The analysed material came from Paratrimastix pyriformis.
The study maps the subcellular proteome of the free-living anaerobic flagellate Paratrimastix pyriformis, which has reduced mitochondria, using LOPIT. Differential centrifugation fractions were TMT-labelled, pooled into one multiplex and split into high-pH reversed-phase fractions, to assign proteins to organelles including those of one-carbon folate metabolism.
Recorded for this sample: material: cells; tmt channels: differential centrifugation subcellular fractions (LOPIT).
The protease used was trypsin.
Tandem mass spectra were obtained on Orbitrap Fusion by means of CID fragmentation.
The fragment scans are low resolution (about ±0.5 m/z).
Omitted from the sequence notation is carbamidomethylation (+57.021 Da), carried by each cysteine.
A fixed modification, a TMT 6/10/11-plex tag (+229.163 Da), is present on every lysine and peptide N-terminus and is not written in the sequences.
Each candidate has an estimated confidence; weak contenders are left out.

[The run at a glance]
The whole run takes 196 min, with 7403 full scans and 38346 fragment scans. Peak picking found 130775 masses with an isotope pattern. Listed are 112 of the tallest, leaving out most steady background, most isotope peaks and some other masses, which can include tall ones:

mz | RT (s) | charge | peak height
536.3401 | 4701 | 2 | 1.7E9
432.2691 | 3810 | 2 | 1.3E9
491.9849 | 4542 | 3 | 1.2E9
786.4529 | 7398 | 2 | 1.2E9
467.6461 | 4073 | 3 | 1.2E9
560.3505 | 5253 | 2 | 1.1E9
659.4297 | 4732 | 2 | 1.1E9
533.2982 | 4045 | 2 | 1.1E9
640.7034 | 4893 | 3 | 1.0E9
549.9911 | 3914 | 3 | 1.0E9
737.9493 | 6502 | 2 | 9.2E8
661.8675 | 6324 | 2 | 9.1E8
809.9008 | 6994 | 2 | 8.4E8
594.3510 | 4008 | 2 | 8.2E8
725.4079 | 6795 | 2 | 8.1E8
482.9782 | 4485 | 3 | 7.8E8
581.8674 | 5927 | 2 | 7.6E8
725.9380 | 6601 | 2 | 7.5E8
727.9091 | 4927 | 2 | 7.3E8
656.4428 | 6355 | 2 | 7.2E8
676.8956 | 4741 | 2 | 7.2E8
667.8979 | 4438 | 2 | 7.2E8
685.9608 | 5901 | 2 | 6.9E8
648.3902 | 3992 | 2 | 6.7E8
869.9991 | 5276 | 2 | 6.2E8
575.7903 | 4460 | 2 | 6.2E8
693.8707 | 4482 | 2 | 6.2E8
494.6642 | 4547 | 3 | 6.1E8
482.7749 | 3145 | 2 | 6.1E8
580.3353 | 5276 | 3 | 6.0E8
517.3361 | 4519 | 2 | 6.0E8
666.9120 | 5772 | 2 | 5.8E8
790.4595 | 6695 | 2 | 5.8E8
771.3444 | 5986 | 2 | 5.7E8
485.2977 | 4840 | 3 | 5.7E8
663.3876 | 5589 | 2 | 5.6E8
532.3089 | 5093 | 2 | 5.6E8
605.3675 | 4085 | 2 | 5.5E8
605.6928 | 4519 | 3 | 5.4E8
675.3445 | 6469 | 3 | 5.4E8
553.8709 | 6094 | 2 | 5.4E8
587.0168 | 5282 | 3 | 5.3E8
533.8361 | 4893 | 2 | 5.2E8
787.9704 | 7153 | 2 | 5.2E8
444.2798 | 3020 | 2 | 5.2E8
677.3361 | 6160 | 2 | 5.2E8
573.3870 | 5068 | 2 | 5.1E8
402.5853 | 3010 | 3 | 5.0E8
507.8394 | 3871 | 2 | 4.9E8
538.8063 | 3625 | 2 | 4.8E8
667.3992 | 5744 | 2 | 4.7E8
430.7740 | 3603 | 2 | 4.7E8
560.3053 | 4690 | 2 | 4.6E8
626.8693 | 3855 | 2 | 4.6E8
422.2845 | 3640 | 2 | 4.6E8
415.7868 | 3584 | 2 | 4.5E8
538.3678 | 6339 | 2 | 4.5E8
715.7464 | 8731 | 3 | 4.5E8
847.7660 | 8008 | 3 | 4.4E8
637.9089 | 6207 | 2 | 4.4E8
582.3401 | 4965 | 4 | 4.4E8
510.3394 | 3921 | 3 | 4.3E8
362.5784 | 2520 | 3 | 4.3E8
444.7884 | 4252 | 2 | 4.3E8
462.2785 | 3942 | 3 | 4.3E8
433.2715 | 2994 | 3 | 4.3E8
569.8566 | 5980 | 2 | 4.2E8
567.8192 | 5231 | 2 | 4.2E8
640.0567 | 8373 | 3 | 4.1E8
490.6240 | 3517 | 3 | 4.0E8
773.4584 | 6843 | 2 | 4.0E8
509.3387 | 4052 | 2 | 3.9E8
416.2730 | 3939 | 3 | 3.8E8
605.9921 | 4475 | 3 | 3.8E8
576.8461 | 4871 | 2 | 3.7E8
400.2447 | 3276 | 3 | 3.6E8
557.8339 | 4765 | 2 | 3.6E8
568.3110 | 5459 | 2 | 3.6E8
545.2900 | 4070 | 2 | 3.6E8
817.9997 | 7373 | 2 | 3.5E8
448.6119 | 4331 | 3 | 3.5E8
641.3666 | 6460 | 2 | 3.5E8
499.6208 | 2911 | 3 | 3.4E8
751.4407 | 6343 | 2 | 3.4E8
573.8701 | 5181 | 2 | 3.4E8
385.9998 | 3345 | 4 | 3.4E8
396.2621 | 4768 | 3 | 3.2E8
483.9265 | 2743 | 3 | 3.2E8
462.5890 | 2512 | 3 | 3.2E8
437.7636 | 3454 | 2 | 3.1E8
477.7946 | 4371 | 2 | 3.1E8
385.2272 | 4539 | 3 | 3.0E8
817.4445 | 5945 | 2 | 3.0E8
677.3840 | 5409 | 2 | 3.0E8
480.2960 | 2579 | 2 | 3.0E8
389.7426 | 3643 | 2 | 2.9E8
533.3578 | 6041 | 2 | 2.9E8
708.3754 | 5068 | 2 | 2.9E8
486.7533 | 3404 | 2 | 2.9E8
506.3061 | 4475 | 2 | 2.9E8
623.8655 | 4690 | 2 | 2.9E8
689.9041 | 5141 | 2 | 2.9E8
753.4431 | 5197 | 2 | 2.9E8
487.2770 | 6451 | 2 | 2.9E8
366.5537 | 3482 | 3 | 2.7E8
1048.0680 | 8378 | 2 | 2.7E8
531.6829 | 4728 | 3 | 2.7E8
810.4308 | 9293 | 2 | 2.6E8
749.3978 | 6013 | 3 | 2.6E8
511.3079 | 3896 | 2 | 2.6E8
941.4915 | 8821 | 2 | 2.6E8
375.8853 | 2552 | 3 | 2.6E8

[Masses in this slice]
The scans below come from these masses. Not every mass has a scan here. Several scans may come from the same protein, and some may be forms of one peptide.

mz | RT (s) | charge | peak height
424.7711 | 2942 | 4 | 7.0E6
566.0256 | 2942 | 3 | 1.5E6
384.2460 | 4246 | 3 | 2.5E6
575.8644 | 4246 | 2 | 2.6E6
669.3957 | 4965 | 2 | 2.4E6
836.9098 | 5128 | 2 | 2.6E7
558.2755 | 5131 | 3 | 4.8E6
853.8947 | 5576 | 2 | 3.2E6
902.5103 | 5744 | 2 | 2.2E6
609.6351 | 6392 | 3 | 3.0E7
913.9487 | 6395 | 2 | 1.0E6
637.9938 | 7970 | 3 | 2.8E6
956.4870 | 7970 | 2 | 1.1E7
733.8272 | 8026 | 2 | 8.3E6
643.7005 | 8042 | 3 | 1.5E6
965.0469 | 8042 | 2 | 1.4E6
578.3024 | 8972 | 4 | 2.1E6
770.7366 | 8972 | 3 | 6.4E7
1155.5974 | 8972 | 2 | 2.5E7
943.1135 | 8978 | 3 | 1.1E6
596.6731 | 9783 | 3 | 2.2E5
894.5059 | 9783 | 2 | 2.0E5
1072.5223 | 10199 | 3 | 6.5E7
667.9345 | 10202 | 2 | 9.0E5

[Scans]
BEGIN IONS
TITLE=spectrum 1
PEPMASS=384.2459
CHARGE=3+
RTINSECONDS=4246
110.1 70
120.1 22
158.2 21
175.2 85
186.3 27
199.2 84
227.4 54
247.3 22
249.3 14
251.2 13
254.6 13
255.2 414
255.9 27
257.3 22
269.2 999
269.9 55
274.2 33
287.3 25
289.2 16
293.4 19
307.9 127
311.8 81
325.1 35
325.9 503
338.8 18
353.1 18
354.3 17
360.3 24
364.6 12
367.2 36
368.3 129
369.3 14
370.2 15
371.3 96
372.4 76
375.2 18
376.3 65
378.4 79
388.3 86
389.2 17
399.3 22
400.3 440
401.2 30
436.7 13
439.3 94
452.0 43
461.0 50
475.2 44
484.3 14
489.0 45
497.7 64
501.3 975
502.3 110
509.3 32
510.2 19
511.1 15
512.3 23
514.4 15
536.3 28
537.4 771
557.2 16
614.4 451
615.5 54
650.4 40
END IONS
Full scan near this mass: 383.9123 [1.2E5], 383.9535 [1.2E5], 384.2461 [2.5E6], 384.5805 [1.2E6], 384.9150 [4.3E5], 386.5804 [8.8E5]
Peak annotations: y1 +R 175.2, y2 +V 274.2, y3 +N 388.3, y4 +I 501.3, y5 +L 614.4, y5++ 307.9, y6++ +H 376.3, b1 +G 287.3, b2 +L 400.3, b3 +H 537.4, b3++ 269.2, b4 +L 650.4, b4++ 325.9, b6++ +IN 439.3, b7++ +V 489.0, y1-NH3 158.2, y3-NH3 371.3, a3 509.3, immonium H 110.1, y3 isotope 389.2, b2 isotope 401.2, y4 isotope 502.3, y5 isotope 615.5
Leading candidate: GLHLINVR [99%]

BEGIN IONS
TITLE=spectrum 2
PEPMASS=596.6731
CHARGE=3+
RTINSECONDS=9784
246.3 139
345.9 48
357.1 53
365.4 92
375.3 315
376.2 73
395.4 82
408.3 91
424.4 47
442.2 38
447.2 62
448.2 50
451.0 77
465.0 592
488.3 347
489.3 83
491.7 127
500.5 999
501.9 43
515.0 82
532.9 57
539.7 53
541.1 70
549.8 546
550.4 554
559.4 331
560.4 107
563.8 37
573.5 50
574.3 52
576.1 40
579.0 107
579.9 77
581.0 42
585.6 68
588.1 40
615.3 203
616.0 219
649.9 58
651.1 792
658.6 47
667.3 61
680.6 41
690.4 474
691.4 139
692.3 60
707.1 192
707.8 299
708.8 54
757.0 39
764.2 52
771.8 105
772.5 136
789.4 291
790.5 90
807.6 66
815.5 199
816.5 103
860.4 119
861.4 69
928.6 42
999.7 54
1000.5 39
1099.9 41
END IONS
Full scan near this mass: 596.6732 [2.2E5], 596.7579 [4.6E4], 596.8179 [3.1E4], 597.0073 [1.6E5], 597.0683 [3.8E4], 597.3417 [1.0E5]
Peak annotations: y2 +AR 246.3, y3 +E 375.3, y4 +L 488.3, y5 +A 559.4, y6 +M 690.4, y7 +V 789.4, y7++ 395.4, y8 +A 860.4, b5 815.5, b5++ 408.3, b6 +L 928.6, b6++ 465.0, b7 +A 999.7, b7++ 500.5, b8++ +V 549.8, b9++ +M 615.3, b10++ +A 651.1, b11++ +L 707.8, b12++ +E 771.8, b13++ +A 807.6, y3 isotope 376.2, y4 isotope 489.3, y5 isotope 560.4, y6 isotope 691.4, y7 isotope 790.5, b5 isotope 816.5, y8 isotope 861.4, b7 isotope 1000.5
Leading candidate: TLWANLAVMALEAR [99%]

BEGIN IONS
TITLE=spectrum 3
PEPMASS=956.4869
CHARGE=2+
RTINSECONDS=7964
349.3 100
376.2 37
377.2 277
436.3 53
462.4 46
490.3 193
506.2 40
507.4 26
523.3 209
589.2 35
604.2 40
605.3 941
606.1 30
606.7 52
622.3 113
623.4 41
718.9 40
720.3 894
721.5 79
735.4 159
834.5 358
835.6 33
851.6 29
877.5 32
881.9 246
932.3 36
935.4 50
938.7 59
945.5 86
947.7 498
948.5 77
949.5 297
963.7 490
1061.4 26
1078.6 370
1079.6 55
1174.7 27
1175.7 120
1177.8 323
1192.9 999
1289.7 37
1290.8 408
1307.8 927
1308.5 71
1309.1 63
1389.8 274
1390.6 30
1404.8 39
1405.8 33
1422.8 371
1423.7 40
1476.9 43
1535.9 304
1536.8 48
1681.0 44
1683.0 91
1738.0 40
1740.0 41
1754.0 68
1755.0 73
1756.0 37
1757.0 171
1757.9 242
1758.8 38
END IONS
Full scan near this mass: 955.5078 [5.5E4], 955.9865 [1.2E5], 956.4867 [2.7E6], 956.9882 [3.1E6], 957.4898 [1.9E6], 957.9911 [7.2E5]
Peak annotations: y4 436.3, y5 +S 523.3, y6 +V 622.3, y7 +L 735.4, y9 +EV 963.7, y10 +D 1078.6, y11 +N 1192.9, y12 +D 1307.8, y13 +D 1422.8, y14 +I 1535.9, b1 +F 377.2, b2 +I 490.3, b3 +D 605.3, b4 +D 720.3, b6 +ND 949.5, b8 +EV 1177.8, b9 +L 1290.8, b10 +V 1389.8, b11 +S 1476.9, b13 +GF 1681.0, b14 +G 1738.0, y5-NH3 506.2, y9-H2O 945.5, y11-H2O 1174.7, y11-NH3 1175.7, y12-H2O 1289.7, y13-H2O 1404.8, a1 349.3, a2 462.4, y8 or b5 834.5, precursor-H2O++ 947.7, b3 isotope 606.1, y6 isotope 623.4, b4 isotope 721.5, y10 isotope 1079.6, b10 isotope 1390.6, y13 isotope 1423.7, y14 isotope 1536.8
Leading candidate: FIDDNDEVLVSGFGR [99%]

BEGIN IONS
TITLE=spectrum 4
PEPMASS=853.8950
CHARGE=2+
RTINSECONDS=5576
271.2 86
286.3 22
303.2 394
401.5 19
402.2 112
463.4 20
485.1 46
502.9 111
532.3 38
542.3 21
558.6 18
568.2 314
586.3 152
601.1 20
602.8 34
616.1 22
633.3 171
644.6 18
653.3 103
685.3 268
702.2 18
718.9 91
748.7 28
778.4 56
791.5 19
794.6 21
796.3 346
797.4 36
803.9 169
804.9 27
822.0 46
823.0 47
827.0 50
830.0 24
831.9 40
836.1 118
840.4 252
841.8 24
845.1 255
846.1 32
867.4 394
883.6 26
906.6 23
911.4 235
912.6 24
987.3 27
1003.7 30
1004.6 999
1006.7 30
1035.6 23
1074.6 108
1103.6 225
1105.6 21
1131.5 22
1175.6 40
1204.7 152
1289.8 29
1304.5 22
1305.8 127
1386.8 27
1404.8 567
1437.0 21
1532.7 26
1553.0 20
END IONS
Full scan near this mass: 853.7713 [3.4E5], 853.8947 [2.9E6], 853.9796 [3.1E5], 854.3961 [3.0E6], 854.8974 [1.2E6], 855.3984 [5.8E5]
Peak annotations: none
Leading candidate: no peptide assigned

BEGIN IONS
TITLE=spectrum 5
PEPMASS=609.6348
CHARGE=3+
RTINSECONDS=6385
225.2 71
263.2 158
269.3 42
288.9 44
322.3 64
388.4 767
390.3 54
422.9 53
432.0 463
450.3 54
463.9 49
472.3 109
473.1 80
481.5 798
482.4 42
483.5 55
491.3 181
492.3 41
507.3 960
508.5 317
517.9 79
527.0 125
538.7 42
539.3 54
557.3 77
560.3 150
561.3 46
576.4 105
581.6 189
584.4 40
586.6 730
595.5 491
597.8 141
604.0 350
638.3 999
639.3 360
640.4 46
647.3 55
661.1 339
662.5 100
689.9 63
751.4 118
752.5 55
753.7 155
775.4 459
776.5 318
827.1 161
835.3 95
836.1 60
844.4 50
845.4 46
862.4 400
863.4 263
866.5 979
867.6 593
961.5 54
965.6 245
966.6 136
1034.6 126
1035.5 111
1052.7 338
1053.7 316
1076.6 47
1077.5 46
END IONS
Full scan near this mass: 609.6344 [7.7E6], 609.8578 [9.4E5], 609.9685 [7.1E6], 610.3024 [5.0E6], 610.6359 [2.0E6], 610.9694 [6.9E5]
Peak annotations: y2 +FR 322.3, y3 +Q 450.3, y4 +G 507.3, y5 +M 638.3, y6 +H 775.4, y6++ 388.4, y7 +S 862.4, y7++ 432.0, y8 +V 961.5, y8++ 481.5, y9 +D 1076.6, b1 +C 390.3, b2 +T 491.3, b4 +IF 751.4, b5 +D 866.5, b6 +V 965.6, b6++ 483.5, b7 +S 1052.7, b7++ 527.0, b8++ +H 595.5, b9++ +M 661.1, b11++ +GQ 753.7, b12++ +F 827.1, y7-H2O 844.4, y8-H2O++ 472.3, b7-H2O 1034.6, b7-H2O++ 517.9, a3 576.4, precursor-H2O+++ 604.0, b2 isotope 492.3, y4 isotope 508.5, y5 isotope 639.3, b4 isotope 752.5, y7 isotope 863.4, b5 isotope 867.6, b6 isotope 966.6
Leading candidate: CTIFDVSHMGQFR [99%]

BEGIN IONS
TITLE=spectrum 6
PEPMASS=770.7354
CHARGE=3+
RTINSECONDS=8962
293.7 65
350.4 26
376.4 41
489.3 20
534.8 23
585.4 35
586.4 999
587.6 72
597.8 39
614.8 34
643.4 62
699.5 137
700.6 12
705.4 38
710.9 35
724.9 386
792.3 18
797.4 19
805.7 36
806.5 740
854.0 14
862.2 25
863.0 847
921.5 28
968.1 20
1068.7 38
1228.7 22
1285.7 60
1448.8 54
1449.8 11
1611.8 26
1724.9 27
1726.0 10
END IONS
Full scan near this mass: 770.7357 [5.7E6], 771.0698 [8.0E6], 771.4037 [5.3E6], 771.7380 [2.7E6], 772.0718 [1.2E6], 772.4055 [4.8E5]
Peak annotations: y1 +K 376.4, y3 +PI 586.4, y3++ 293.7, y4 +L 699.5, y4++ 350.4, b5 705.4, b7 +TD 921.5, b8 +F 1068.7, b8++ 534.8, b9 +C 1228.7, b9++ 614.8, b10 +G 1285.7, b10++ 643.4, b11 +Y 1448.8, b11++ 724.9, b12 +Y 1611.8, b13 +L 1724.9, b13++ 863.0, b6 or b12++ 806.5, y3 isotope 587.6, y4 isotope 700.6, b11 isotope 1449.8, b13 isotope 1726.0
Leading candidate: FGGDVTDFCGYYLPIK [99%]

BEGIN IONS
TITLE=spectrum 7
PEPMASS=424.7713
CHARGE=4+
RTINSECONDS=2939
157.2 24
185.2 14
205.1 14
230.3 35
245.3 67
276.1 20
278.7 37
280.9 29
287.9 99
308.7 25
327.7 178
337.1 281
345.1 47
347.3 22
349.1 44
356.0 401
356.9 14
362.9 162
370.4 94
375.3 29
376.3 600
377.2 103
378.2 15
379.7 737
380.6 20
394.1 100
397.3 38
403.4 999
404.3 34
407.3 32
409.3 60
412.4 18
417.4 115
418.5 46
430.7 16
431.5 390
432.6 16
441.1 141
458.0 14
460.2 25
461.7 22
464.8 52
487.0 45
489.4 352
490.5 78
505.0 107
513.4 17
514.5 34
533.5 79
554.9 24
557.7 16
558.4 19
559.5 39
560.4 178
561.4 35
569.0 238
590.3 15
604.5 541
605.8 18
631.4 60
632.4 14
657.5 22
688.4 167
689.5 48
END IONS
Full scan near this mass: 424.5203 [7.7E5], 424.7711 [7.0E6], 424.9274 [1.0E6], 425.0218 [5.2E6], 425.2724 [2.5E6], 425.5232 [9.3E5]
Peak annotations: y1 +K 376.3, y2 +L 489.4, y3 +A 560.4, y4 +A 631.4, y5 +G 688.4, y7++ +HF 487.0, b2++ +KH 362.9, b3++ +H 431.5, b4++ +F 505.0, b4+++ 337.1, b5++ +G 533.5, b5+++ 356.0, b6++ +A 569.0, b6+++ 379.7, b7++ +A 604.5, b7+++ 403.4, b8+++ +L 441.1, y1 isotope 377.2, y2 isotope 490.5, y3 isotope 561.4, y4 isotope 632.4, y5 isotope 689.5
Leading candidate: KHHFGAALK [99%]

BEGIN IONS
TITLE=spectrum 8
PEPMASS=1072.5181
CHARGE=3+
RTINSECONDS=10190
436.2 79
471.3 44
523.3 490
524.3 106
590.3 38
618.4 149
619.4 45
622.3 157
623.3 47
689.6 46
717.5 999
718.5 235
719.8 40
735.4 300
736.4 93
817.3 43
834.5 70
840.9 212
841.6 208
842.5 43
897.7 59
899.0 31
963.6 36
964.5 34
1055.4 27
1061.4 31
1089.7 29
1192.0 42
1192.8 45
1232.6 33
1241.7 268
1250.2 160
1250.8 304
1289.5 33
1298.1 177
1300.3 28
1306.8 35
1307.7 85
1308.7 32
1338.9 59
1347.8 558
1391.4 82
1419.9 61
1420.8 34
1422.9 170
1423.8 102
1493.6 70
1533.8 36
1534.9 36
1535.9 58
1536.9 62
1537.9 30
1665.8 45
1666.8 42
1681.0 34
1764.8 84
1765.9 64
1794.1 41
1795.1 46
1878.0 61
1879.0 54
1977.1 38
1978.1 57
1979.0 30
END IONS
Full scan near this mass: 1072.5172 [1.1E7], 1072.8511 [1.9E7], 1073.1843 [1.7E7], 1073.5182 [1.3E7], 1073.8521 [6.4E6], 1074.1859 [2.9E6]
Relative to scan 3, this peptide measures about 1303.57 Da heavier. Recurring here: that scan's y4, y5, y6, y7, y9, y12 and y13.
Peak annotations: y4 436.2, y5 +S 523.3, y6 +V 622.3, y7 +L 735.4, y8 +V 834.5, y9 +E 963.6, y12 +DND 1307.7, y13 +D 1422.9, y16++ +NFI 899.0, y22++ 1250.2, b3 +IGA 471.3, b4 +F 618.4, b5 +V 717.5, b8 +PCD 1089.7, b12 1533.8, b13++ +F 840.9, b14++ +I 897.7, b21++ 1298.1, y15-NH3 1665.8, y5 isotope 524.3, b4 isotope 619.4, y6 isotope 623.3, b5 isotope 718.5, y7 isotope 736.4, y12 isotope 1308.7, y13 isotope 1423.8, b12 isotope 1534.9, y15-NH3 isotope 1666.8
Leading candidate: IGAFVPCDGCLNFIDDNDEVLVSGFGR [99%]

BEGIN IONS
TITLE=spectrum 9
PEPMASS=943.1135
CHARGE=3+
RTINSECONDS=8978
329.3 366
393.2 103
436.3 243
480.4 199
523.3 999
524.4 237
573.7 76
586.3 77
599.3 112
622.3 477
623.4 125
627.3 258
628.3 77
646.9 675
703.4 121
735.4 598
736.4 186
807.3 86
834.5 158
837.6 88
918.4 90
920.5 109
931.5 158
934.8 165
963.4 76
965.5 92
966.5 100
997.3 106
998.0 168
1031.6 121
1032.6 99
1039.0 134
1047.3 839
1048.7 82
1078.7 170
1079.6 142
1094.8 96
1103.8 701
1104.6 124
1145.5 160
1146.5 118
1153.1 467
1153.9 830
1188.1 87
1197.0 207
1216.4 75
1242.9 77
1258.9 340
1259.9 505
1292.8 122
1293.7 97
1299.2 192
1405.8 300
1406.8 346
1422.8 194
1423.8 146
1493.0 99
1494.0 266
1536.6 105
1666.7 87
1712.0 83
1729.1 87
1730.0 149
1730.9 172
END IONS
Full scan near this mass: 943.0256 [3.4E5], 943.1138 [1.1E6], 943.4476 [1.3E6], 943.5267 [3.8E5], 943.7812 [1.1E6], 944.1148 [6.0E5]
Relative to scan 8, this peptide measures about 388.21 Da lighter. The peaks in common include scan 8's y4, y5, y6, y7, y8, y9 and y13. Shifted by that mass, divided by the ion's charge: scan 8's b5 to 329.3 (b1 here), b12 to 1145.5 (b8 here), b13++ to 646.9 (b9++ here), b21++ to 1103.8 (b17++ here).
Peak annotations: y4 436.3, y5 +S 523.3, y6 +V 622.3, y7 +L 735.4, y8 +V 834.5, y9 +E 963.4, y10 +D 1078.7, y13 +DDN 1422.8, b1 +V 329.3, b3 +PC 586.3, b6 +DGC 918.4, b7 +L 1031.6, b8 +N 1145.5, b8++ 573.7, b9 +F 1292.8, b9++ 646.9, b10 +I 1405.8, b15++ 997.3, b16++ +V 1047.3, b17++ +L 1103.8, b18++ +V 1153.1, b19++ +S 1197.0, b20-H2O++ 1216.4, y5 isotope 524.4, y6 isotope 623.4, y7 isotope 736.4, b7 isotope 1032.6, y10 isotope 1079.6, b8 isotope 1146.5, b9 isotope 1293.7, y13 isotope 1423.8
Leading candidate: VPCDGCLNFIDDNDEVLVSGFGR [99%]

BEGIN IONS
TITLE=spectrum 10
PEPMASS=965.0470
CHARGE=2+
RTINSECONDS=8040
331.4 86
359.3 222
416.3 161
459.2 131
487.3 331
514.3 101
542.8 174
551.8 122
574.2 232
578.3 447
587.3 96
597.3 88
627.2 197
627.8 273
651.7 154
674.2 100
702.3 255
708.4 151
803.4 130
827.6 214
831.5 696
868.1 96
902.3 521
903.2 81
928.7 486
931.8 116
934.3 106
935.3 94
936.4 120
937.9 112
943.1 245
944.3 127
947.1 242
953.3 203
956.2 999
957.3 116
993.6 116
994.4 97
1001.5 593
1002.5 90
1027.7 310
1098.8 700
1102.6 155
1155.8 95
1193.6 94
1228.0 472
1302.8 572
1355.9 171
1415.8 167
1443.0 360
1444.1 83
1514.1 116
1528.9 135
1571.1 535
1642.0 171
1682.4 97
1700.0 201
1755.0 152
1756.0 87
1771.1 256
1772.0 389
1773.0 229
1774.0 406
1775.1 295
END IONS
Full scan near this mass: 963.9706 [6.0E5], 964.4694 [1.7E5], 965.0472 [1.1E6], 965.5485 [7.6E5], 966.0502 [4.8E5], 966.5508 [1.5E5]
Peak annotations: y7 827.6, y8 +T 928.7, y9 +V 1027.7, y10 +A 1098.8, y11 +E 1228.0, y12 +Q 1355.9, y13 +S 1443.0, y14 +A 1514.1, y15 +G 1571.1, b1 +E 359.3, b2 +G 416.3, b3 +A 487.3, b4 +S 574.2, b5 +Q 702.3, b6 +E 831.5, b7 +A 902.3, b8 +V 1001.5, b9 +T 1102.6, b11 +AE 1302.8, b12 +L 1415.8, b13 +L 1528.9, b14 +L 1642.0, b15 +L 1755.0, b10-H2O 1155.8, a1 331.4, a3 459.2, a6 803.4, y4 or y9++ 514.3, precursor-H2O++ 956.2, b7 isotope 903.2, b8 isotope 1002.5, y13 isotope 1444.1, b15 isotope 1756.0
Leading candidate: EGASQEAVTAELLLLR [99%]

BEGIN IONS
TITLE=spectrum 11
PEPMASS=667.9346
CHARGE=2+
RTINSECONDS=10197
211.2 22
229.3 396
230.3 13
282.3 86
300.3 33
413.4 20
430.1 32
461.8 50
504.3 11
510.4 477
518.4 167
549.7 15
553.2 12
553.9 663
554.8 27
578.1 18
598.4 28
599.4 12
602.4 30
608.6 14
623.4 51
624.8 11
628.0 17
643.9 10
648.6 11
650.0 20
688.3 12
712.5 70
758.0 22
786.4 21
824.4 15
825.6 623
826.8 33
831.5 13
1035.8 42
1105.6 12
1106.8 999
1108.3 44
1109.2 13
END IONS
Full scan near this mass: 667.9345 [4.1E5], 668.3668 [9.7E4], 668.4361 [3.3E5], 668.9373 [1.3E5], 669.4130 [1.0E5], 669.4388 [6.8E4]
Peak annotations: y2 +PL 229.3, y3 +A 300.3, y4 +L 413.4, y5 +P 510.4, y6 +L 623.4, b5 712.5, b6 +L 825.6, b8 +PL 1035.8, b9 +A 1106.8, y2-H2O 211.2, y3-H2O 282.3, b6 isotope 826.8
Leading candidate: VQAALLPLAPL [99%]

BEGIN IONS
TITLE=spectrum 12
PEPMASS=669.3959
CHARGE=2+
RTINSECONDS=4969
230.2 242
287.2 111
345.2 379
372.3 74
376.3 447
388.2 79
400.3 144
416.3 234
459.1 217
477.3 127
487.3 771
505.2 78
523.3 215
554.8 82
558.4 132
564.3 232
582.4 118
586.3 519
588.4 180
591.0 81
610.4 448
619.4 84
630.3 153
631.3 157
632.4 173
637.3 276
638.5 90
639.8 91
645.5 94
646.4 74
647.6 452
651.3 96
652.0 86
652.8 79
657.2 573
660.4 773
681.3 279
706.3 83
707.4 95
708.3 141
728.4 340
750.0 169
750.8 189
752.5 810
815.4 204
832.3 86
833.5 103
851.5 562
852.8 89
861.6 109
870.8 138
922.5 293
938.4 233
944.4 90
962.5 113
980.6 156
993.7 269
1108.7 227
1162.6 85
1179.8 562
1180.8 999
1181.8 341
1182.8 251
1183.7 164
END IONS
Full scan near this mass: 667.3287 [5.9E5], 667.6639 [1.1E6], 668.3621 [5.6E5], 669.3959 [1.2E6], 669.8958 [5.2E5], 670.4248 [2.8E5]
Peak annotations: y1 +K 376.3, y2 +T 477.3, y3 +S 564.3, y5 +TW 851.5, y6 +S 938.4, b1 +G 287.2, b2 +L 400.3, b3 +S 487.3, b4 +T 588.4, b6 +WS 861.6, b7 +T 962.5, b7-H2O 944.4, a2 372.3, y5-H2O or a6 833.5, precursor-H2O++ 660.4
Leading candidate: GLSTWSTK [99%]

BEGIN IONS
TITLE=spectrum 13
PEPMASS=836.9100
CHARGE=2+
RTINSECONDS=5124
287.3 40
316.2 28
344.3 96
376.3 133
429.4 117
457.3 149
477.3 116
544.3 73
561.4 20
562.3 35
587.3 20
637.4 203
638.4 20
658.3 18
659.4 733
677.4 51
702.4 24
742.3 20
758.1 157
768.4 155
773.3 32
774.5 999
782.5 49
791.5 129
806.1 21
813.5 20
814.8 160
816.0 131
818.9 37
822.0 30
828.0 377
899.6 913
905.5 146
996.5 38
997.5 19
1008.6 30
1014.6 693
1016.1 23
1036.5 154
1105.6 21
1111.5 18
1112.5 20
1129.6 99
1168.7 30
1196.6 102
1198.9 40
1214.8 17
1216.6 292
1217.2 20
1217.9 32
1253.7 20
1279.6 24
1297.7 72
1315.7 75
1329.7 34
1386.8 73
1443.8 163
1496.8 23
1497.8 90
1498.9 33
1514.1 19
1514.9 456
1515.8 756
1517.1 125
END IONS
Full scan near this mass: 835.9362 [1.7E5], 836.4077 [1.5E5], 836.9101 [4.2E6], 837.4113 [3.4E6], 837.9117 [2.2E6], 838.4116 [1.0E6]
Peak annotations: y1 +K 376.3, y2 +T 477.3, y3 +C 637.4, y4 +M 768.4, y5 +M 899.6, y6 +D 1014.6, y7 +D 1129.6, y8 +S 1216.6, y9 +I 1329.7, y10 +G 1386.8, b1 +G 287.3, b2 +G 344.3, b3 +I 457.3, b4 +S 544.3, b5 +D 659.4, b6 +D 774.5, b7 +M 905.5, b8 +M 1036.5, b9 +C 1196.6, b10 +T 1297.7, y6-H2O 996.5, y7-H2O 1111.5, y7-NH3 1112.5, b10-H2O 1279.6, a2 316.2, a3 429.4, a8 1008.6, precursor-H2O++ 828.0, y3 isotope 638.4
Leading candidate: GGISDDMMCTK [99%]

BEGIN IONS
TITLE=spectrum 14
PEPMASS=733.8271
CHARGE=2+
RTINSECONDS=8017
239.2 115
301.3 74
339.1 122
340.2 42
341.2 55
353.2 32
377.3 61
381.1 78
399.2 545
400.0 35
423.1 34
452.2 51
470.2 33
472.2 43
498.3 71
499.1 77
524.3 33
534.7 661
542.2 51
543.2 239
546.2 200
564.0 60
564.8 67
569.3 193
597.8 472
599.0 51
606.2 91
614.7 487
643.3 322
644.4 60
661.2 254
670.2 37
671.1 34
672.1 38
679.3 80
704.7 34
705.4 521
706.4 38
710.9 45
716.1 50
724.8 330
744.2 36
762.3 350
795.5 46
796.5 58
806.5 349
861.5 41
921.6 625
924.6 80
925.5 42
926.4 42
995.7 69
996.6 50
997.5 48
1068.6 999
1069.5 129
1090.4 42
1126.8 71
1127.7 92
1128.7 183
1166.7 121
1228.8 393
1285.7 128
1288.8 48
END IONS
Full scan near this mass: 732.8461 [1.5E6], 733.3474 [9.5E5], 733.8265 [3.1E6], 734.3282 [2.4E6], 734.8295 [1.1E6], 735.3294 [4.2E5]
Relative to scan 6, this peptide measures about 843.54 Da lighter. Recurring here: scan 6's b5, b7, b8, b9 and b10.
Peak annotations: y2 +GY 239.2, y3 +C 399.2, y4 +F 546.2, y5 +D 661.2, y6 +T 762.3, y7 +V 861.5, y10 +GGD 1090.4, b1 +F 377.3, b4 +GGD 606.2, b5 +V 705.4, b6 +T 806.5, b7 +D 921.6, b8 +F 1068.6, b9 +C 1228.8, b10 +G 1285.7, y3-H2O 381.1, y6-H2O 744.2, precursor-H2O++ 724.8, y3 isotope 400.0, b5 isotope 706.4, b8 isotope 1069.5
Leading candidate: FGGDVTDFCGY [99%]

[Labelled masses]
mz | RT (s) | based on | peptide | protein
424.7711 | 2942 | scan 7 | KHHFGAALK | 40S ribosomal protein S23 (A0ABQ8UK59)
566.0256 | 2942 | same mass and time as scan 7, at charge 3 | KHHFGAALK | 40S ribosomal protein S23 (A0ABQ8UK59)
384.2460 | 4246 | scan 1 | GLHLINVR | Intraflagellar transport protein 80 (A0ABQ8UN38)
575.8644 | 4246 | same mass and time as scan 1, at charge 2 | GLHLINVR | Intraflagellar transport protein 80 (A0ABQ8UN38)
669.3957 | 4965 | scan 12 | GLSTWSTK | Aminomethyltransferase (A0ABQ8U2Y0)
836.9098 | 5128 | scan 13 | GGISDDMMCTK | Aminomethyltransferase (A0ABQ8U2Y0)
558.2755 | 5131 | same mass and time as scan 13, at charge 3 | GGISDDMMCTK | Aminomethyltransferase (A0ABQ8U2Y0)
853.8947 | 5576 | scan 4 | unknown | -
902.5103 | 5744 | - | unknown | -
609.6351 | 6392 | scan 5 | CTIFDVSHMGQFR | Aminomethyltransferase (A0ABQ8U2Y0)
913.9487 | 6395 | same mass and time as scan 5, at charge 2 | CTIFDVSHMGQFR | Aminomethyltransferase (A0ABQ8U2Y0)
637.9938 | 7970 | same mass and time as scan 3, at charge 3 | FIDDNDEVLVSGFGR | 40S ribosomal protein S23 (A0ABQ8UK59)
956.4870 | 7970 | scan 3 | FIDDNDEVLVSGFGR | 40S ribosomal protein S23 (A0ABQ8UK59)
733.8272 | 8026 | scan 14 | FGGDVTDFCGY | Aminomethyltransferase (A0ABQ8U2Y0)
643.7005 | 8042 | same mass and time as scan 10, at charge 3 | EGASQEAVTAELLLLR | Intraflagellar transport protein 80 (A0ABQ8UN38)
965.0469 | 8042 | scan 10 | EGASQEAVTAELLLLR | Intraflagellar transport protein 80 (A0ABQ8UN38)
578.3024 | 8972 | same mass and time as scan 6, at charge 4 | FGGDVTDFCGYYLPIK | Aminomethyltransferase (A0ABQ8U2Y0)
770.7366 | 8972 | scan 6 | FGGDVTDFCGYYLPIK | Aminomethyltransferase (A0ABQ8U2Y0)
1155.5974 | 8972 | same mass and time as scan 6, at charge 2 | FGGDVTDFCGYYLPIK | Aminomethyltransferase (A0ABQ8U2Y0)
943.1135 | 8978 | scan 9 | VPCDGCLNFIDDNDEVLVSGFGR | 40S ribosomal protein S23 (A0ABQ8UK59)
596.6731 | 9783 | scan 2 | TLWANLAVMALEAR | Intraflagellar transport protein 80 (A0ABQ8UN38)
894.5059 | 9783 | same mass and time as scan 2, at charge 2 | TLWANLAVMALEAR | Intraflagellar transport protein 80 (A0ABQ8UN38)
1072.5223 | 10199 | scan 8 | IGAFVPCDGCLNFIDDNDEVLVSGFGR | 40S ribosomal protein S23 (A0ABQ8UK59)
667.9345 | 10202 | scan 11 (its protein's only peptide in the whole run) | VQAALLPLAPL | Cleavage and polyadenylation specificity factor 73 (A0ABQ8UFM2) (rests on one peptide)

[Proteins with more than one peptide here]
- Scans 1, 2 and 10: 3 peptides of Intraflagellar transport protein 80 (PAPYR_3950, A0ABQ8UN38). These scans cover residues 581-588, 706-719 and 748-763 of its 871 residues.
- Scans 3, 7, 8 and 9: 4 peptides of 40S ribosomal protein S23 (PAPYR_5331, A0ABQ8UK59). These scans cover residues 542-550 and 594-620 of its 656 residues.
- Scans 5, 6, 12, 13 and 14: 5 peptides of Aminomethyltransferase (PAPYR_11848, A0ABQ8U2Y0). These scans cover residues 84-99, 116-128, 148-155 and 164-174 of its 459 residues.